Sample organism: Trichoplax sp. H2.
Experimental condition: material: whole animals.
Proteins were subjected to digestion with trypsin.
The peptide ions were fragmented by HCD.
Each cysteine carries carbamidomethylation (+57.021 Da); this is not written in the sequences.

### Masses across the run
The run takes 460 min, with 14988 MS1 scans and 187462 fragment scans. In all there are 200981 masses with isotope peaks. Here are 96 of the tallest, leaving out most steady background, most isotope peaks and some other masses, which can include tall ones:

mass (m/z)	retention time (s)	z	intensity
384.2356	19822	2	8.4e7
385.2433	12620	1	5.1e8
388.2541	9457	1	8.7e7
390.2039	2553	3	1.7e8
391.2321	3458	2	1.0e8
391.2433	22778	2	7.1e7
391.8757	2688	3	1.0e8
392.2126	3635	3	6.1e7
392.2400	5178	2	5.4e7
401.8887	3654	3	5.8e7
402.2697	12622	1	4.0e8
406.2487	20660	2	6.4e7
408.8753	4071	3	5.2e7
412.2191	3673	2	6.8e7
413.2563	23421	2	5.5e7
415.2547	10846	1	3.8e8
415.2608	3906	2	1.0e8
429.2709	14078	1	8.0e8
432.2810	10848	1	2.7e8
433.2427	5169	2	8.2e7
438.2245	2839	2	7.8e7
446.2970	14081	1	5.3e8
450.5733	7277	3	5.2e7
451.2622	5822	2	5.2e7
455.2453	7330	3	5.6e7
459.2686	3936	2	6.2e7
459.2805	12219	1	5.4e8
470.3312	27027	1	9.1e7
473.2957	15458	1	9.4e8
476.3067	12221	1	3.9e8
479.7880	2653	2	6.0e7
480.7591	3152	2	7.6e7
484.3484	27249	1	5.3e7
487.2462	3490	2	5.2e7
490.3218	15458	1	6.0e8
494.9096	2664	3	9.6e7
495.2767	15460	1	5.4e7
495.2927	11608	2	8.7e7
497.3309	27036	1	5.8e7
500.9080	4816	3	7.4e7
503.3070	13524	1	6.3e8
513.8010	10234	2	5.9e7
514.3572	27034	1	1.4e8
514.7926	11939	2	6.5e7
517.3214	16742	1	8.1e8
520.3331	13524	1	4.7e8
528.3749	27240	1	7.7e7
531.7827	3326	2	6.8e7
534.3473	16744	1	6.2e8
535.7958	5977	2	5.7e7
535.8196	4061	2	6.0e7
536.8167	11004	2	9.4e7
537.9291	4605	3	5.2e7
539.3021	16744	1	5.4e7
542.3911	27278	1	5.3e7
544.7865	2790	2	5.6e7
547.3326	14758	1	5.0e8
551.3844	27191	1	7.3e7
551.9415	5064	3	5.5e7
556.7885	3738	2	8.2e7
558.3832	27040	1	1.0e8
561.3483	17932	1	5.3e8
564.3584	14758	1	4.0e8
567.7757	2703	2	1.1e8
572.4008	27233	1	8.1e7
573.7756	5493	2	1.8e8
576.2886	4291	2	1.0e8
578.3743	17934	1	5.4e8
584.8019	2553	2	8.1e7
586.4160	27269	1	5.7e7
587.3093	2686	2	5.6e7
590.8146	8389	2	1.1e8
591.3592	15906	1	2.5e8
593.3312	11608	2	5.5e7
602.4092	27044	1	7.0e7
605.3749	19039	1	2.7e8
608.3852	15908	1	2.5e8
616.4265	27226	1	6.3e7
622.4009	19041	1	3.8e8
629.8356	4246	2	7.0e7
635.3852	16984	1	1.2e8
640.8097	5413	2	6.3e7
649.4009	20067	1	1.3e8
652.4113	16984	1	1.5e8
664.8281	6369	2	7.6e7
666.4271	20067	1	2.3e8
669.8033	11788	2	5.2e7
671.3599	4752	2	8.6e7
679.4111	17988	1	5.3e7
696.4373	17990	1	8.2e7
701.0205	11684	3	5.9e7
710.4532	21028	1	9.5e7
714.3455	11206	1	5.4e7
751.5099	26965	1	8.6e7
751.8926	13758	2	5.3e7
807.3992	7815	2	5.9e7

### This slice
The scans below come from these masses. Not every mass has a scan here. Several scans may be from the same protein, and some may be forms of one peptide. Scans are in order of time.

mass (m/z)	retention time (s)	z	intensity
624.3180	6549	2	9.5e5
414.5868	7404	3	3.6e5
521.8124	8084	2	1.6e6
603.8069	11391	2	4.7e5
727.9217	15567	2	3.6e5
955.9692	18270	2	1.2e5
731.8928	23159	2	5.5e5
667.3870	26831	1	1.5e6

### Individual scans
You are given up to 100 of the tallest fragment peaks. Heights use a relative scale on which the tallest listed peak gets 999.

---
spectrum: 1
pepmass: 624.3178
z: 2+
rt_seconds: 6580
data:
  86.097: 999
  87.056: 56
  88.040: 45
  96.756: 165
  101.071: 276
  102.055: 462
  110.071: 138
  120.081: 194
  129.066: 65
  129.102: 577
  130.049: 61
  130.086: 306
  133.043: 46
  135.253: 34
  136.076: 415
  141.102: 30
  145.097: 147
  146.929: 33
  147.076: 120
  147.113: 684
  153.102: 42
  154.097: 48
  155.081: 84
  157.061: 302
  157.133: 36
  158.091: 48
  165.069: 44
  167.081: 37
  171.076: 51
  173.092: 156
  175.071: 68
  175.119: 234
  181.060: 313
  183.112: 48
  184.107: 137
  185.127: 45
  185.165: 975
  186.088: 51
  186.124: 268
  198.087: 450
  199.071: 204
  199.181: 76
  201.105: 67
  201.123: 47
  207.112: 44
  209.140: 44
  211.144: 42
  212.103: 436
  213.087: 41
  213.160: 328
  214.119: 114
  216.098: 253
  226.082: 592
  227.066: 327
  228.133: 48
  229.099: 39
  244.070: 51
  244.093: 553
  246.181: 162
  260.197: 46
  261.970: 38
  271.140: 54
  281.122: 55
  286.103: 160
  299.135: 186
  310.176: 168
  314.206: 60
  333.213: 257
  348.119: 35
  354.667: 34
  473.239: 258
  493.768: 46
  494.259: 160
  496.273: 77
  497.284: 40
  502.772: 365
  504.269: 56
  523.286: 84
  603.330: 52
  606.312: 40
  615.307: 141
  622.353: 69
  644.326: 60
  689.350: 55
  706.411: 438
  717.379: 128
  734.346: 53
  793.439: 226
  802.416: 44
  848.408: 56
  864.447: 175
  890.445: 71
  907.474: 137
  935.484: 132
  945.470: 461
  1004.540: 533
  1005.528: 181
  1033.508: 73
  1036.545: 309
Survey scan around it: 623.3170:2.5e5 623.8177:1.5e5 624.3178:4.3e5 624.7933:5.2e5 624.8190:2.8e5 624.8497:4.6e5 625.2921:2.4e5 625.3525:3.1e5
Leading candidate: QDPNSPLYSVK
Conf.: 99%
Source protein: RNA helicase (TRIADDRAFT_50410, B3RZN1, Trichoplax adhaerens)
Peak assignments:
147.11,y(1)+
246.18,y(2)+
333.21,y(3)+
496.27,y(4)+
706.41,y(6)+
793.44,y(7)+
1004.54,y(9)+
502.77,y(9)++
244.09,b(2)+
129.10,y(1)-H2O+
130.09,y(1)-NH3+
493.77,y(9)-H2O++
494.26,y(9)-NH3++
226.08,b(2)-H2O+
227.07,b(2)-NH3+
734.35,b(7)-H2O+
101.07,a(1)+
216.10,a(2)+
615.31,precursor-H2O++
184.11,int PN-CO
211.14,int PL
212.10,int PN
213.09,int DP
281.12,int PNS-H2O
299.14,int PNS
86.10,imm L/I
87.06,imm N
88.04,imm D
136.08,imm Y
Probable co-eluting peptide: SSEPMNVDEIK, charge 2, m/z 624.79; its peaks: b(2)+ 175.07, y(2)+ 260.20, y(4)+ 504.27, y(5)+ 603.33, y(6)+ 717.38, y(8)+ 945.47

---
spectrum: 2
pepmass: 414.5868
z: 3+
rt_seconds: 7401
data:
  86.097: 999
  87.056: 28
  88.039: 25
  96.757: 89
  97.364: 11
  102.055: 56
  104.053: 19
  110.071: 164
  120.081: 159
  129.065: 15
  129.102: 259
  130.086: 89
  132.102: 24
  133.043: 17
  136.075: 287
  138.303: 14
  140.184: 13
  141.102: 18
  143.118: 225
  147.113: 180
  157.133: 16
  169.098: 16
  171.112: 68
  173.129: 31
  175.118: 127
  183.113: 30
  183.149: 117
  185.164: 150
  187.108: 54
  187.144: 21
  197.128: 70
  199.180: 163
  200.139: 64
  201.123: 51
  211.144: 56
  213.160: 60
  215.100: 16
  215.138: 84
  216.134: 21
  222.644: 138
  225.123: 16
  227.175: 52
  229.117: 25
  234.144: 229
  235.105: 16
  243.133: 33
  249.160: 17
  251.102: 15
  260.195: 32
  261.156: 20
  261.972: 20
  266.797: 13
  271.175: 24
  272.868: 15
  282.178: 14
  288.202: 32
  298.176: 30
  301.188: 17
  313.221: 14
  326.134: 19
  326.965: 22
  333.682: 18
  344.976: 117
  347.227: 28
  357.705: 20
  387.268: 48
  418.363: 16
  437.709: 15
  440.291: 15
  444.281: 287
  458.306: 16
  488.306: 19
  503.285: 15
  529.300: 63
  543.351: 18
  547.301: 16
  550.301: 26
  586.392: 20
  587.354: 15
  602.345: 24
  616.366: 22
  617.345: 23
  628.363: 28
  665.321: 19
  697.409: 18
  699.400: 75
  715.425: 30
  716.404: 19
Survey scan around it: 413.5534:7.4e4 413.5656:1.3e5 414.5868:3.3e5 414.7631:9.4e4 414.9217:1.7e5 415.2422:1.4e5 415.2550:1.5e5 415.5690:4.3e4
Leading candidate: AKITDVAVPISK
Conf.: 99%
Source protein: Probable D-lactate dehydrogenase, mitochondrial (TRIADDRAFT_51388, B3RIV9, Trichoplax adhaerens)
Peak assignments:
147.11,y(1)+
234.14,y(2)+
347.23,y(3)+
444.28,y(4)+
222.64,y(4)++
543.35,y(5)+
200.14,b(2)+
313.22,b(3)+
529.30,b(5)+
628.36,b(6)+
699.40,b(7)+
129.10,y(1)-H2O+
130.09,y(1)-NH3+
216.13,y(2)-H2O+
183.11,b(2)-NH3+
298.18,int PIS
86.10,imm L/I
88.04,imm D

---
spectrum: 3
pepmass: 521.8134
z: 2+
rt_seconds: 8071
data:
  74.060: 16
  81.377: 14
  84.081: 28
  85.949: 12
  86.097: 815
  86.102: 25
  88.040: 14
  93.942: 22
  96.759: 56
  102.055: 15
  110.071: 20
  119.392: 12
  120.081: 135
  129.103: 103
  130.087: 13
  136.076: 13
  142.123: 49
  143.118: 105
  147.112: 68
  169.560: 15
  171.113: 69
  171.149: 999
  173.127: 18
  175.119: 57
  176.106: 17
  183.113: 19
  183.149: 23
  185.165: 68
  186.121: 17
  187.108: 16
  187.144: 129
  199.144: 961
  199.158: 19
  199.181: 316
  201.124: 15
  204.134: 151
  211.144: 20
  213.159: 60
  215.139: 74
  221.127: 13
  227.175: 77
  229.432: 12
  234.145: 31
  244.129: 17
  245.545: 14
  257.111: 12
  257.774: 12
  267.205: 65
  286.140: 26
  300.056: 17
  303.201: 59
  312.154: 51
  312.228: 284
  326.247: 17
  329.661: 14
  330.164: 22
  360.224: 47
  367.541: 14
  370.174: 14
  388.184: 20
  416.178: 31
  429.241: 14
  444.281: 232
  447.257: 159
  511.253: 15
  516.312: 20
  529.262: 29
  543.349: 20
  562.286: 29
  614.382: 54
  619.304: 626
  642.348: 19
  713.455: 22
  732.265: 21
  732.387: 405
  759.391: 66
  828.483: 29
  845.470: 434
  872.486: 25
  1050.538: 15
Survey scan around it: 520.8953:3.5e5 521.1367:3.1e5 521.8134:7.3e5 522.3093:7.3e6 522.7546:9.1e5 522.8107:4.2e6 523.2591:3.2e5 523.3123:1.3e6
Relative to scan 2, the neutral mass is about 199.13 Da lighter. Recurring here: scan 2's y(1)+, y(2)+, y(4)+ and y(5)+. Shifted by that mass: that scan's b(5)+ to 330.16 (b(3)+ here).
Leading candidate: ITDVAVPISK
Conf.: 99%
Source protein: Probable D-lactate dehydrogenase, mitochondrial (TRIADDRAFT_51388, B3RIV9, Trichoplax adhaerens)
Peak assignments:
147.11,y(1)+
234.15,y(2)+
444.28,y(4)+
543.35,y(5)+
614.38,y(6)+
713.46,y(7)+
828.48,y(8)+
215.14,b(2)+
330.16,b(3)+
129.10,y(1)-H2O+
130.09,y(1)-NH3+
312.15,b(3)-H2O+
187.14,a(2)+
286.14,int DVA
74.06,imm T
84.08,imm K-NH3
86.10,imm L/I
88.04,imm D
Probable co-eluting peptide: VVLIGDSGVGK, charge 2, m/z 522.31; its peaks: b(2)+ 199.14, y(2)+ 204.13, y(3)+ 303.20, b(3)+ 312.23, y(4)+ 360.22, y(5)+ 447.26, y(6)+ 562.29, y(7)+ 619.30, y(8)+ 732.39, y(9)+ 845.47

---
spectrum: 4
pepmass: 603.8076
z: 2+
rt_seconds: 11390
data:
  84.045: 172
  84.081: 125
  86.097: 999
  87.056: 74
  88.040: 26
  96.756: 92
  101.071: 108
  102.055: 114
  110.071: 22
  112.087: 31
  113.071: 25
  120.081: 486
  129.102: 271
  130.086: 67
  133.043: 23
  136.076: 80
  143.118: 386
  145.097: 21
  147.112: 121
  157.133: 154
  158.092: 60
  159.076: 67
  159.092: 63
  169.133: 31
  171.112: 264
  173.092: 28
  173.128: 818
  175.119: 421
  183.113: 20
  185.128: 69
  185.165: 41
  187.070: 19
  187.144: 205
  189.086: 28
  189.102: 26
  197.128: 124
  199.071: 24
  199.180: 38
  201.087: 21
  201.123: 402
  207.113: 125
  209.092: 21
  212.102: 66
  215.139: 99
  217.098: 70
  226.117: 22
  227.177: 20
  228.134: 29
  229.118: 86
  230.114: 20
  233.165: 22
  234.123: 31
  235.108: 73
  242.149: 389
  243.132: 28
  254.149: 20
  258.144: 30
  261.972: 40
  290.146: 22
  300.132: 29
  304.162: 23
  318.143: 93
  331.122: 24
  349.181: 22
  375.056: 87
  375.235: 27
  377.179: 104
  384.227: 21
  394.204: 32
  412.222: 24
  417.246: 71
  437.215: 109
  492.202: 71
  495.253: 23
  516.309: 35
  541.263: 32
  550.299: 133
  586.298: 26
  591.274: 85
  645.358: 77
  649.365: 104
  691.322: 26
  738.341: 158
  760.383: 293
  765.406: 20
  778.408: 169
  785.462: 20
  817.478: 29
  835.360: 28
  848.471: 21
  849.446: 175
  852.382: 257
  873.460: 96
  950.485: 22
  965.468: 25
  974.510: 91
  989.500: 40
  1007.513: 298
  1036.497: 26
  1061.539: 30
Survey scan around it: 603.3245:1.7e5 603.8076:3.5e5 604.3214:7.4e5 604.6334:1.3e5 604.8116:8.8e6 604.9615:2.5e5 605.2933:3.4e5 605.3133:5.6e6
Leading candidate: GIAINFVDSDR
Conf.: 99%
Source protein: RNA helicase (TRIADDRAFT_50410, B3RZN1, Trichoplax adhaerens)
Peak assignments:
175.12,y(1)+
290.15,y(2)+
377.18,y(3)+
492.20,y(4)+
591.27,y(5)+
738.34,y(6)+
852.38,y(7)+
965.47,y(8)+
1036.50,y(9)+
171.11,b(2)+
242.15,b(3)+
158.09,y(1)-NH3+
835.36,y(7)-NH3+
143.12,a(2)+
86.10,imm L/I
87.06,imm N
88.04,imm D
112.09,imm R-NH3
120.08,imm F
Probable co-eluting peptide: SLGTAEVIFDR, charge 2, m/z 604.32; its peaks: b(2)+ 201.12, b(3)+ 258.14, y(3)+ 437.22, y(4)+ 550.30, y(5)+ 649.37, y(6)+ 778.41, y(7)+ 849.45, y(9)+ 1007.51

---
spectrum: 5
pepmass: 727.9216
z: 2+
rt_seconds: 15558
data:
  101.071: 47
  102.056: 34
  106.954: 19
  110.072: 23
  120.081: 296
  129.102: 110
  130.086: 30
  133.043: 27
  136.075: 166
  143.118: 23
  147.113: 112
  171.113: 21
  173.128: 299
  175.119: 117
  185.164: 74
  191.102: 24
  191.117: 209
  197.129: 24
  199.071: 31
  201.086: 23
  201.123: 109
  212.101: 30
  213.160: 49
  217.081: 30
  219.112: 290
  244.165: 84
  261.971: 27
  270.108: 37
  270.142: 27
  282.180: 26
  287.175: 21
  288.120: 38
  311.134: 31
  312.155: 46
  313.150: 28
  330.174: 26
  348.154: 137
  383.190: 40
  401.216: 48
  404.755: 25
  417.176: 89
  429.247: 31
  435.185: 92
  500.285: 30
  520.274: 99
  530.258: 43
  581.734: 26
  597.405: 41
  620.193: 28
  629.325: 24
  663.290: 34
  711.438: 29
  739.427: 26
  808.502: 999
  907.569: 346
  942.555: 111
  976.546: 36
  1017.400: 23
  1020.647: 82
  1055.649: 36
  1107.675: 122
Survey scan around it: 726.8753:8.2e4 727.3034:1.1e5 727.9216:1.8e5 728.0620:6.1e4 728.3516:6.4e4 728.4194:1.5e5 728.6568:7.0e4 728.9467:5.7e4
Leading candidate: FAESIVPNPVIIR
Conf.: 99%
Source protein: RNA helicase (TRIADDRAFT_50410, B3RZN1, Trichoplax adhaerens)
Peak assignments:
175.12,y(1)+
597.41,y(5)+
808.50,y(7)+
404.76,y(7)++
907.57,y(8)+
1020.65,y(9)+
1107.68,y(10)+
219.11,b(2)+
348.15,b(3)+
435.19,b(4)+
417.18,b(4)-H2O+
530.26,b(5)-H2O+
629.33,b(6)-H2O+
191.12,a(2)+
173.13,int SI-CO
185.16,int IV-CO
197.13,int VP
199.07,int ES-H2O
201.09,int AE
201.12,int SI
212.10,int PN
213.16,int IV
217.08,int ES
270.11,int AES-H2O
288.12,int AES
102.06,imm E
120.08,imm F

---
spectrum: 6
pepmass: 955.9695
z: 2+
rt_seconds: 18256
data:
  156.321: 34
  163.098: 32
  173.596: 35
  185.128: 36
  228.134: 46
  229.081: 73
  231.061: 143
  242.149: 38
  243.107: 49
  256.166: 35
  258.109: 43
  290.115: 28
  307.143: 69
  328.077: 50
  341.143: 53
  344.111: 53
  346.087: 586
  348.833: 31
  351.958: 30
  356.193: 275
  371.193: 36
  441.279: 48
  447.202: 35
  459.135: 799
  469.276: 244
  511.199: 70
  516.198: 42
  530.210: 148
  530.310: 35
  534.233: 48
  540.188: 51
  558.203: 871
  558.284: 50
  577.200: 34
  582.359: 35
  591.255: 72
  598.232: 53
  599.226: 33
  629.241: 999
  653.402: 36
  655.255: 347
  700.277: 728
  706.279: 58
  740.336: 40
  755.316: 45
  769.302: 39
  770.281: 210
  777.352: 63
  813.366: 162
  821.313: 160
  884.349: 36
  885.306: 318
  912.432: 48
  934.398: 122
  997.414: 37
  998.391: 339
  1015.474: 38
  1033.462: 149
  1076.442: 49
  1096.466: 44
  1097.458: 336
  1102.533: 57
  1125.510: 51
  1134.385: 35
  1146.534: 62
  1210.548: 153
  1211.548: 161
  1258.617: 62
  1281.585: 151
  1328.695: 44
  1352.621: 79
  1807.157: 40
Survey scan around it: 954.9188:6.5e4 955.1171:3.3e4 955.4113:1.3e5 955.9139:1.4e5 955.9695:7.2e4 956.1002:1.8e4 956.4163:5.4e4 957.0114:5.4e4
Leading candidate: INQIIADDPDQLEQLAD
Conf.: 90%
Source protein: RNA helicase (TRIADDRAFT_50410, B3RZN1, Trichoplax adhaerens)
Peak assignments:
228.13,b(2)+
356.19,b(3)+
469.28,b(4)+
582.36,b(5)+
653.40,b(6)+
1125.51,y(10)-H2O+
441.28,a(4)+

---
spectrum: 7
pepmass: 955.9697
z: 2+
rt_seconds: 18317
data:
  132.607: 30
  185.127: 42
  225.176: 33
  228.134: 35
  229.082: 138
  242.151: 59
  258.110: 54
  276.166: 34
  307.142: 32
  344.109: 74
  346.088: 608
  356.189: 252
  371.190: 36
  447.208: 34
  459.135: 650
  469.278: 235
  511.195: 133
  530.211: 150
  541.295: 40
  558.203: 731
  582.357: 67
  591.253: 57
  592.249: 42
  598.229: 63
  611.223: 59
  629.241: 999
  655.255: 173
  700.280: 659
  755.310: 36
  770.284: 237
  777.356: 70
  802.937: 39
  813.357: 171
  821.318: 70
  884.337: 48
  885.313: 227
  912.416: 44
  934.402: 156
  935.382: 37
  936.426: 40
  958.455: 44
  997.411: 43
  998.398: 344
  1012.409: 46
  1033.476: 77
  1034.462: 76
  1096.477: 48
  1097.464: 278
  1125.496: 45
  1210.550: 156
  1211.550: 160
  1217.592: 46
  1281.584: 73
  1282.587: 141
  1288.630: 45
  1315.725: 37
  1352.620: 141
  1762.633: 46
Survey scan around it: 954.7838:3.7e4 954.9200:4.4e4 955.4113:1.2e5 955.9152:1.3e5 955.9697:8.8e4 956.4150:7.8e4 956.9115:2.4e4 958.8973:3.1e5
Same precursor as scan 6. The peaks in common include that scan's b(2)+, b(3)+, b(4)+ and b(5)+.
Leading candidate: INQIIADDPDQLEQLAD
Conf.: 90%
Source protein: RNA helicase (TRIADDRAFT_50410, B3RZN1, Trichoplax adhaerens)
Peak assignments:
228.13,b(2)+
356.19,b(3)+
469.28,b(4)+
582.36,b(5)+
1125.50,y(10)-H2O+

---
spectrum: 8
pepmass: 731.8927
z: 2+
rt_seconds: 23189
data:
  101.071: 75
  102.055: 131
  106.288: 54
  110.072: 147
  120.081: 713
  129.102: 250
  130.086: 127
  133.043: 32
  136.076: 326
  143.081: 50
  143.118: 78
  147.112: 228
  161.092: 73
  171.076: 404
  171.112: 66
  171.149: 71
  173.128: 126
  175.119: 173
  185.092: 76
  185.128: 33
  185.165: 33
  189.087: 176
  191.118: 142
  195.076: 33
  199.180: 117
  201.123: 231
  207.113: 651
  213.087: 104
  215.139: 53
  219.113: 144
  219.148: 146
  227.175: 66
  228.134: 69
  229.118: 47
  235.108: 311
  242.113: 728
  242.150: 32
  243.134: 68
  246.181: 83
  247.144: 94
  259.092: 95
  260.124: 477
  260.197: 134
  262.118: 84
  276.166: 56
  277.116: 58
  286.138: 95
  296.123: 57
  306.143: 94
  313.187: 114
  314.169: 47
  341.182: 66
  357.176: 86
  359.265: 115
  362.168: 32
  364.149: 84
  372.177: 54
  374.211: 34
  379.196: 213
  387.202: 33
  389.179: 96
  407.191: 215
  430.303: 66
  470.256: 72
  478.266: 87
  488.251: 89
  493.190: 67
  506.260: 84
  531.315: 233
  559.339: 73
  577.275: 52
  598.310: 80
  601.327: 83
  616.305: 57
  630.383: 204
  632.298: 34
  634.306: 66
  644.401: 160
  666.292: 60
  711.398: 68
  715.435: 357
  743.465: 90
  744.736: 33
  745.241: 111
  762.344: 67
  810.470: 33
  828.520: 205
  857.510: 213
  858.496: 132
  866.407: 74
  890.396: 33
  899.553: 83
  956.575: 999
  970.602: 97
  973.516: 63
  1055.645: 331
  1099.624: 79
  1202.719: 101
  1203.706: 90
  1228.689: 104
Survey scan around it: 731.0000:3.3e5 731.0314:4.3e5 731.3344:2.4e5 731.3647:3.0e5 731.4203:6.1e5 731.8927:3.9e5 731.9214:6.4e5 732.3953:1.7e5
Leading candidate: SFEELNLAEAVLK
Conf.: 99%
Source protein: RNA helicase (TRIADDRAFT_50410, B3RZN1, Trichoplax adhaerens)
Peak assignments:
147.11,y(1)+
260.20,y(2)+
359.27,y(3)+
430.30,y(4)+
559.34,y(5)+
630.38,y(6)+
743.47,y(7)+
857.51,y(8)+
970.60,y(9)+
1099.62,y(10)+
1228.69,y(11)+
235.11,b(2)+
364.15,b(3)+
493.19,b(4)+
129.10,y(1)-H2O+
130.09,y(1)-NH3+
207.11,a(2)+
314.17,int LAE
357.18,int ELN
372.18,int EEL
102.06,imm E
120.08,imm F
Probable co-eluting peptide: TSAFVGAIAIGDLVK, charge 2, m/z 731.42; its peaks: b(2)+ 189.09, y(2)+ 246.18, b(3)+ 260.12, b(4)+ 407.19, b(5)+ 506.26, y(5)+ 531.32, y(6)+ 644.40, y(7)+ 715.44, y(8)+ 828.52, y(9)+ 899.55, y(10)+ 956.58, y(11)+ 1055.65, y(12)+ 1202.72

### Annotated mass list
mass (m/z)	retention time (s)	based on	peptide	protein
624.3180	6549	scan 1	QDPNSPLYSVK	RNA helicase (B3RZN1)
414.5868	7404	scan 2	AKITDVAVPISK	Probable D-lactate dehydrogenase, mitochondrial (B3RIV9)
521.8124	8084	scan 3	ITDVAVPISK	Probable D-lactate dehydrogenase, mitochondrial (B3RIV9)
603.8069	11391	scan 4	GIAINFVDSDR	RNA helicase (B3RZN1)
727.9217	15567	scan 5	FAESIVPNPVIIR	RNA helicase (B3RZN1)
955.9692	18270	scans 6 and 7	INQIIADDPDQLEQLAD	RNA helicase (B3RZN1)
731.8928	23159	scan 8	SFEELNLAEAVLK	RNA helicase (B3RZN1)
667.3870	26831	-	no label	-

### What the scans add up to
- Scans 1, 4, 5, 6, 7 and 8: 5 peptides of RNA helicase (TRIADDRAFT_50410, B3RZN1, Trichoplax adhaerens). These scans cover residues 24-47, 209-221, 362-372 and 388-404 of its 404 residues.
- Scans 2 and 3: 2 peptides of Probable D-lactate dehydrogenase, mitochondrial (TRIADDRAFT_51388, B3RIV9, Trichoplax adhaerens). These scans cover residues 361-372 of its 494 residues.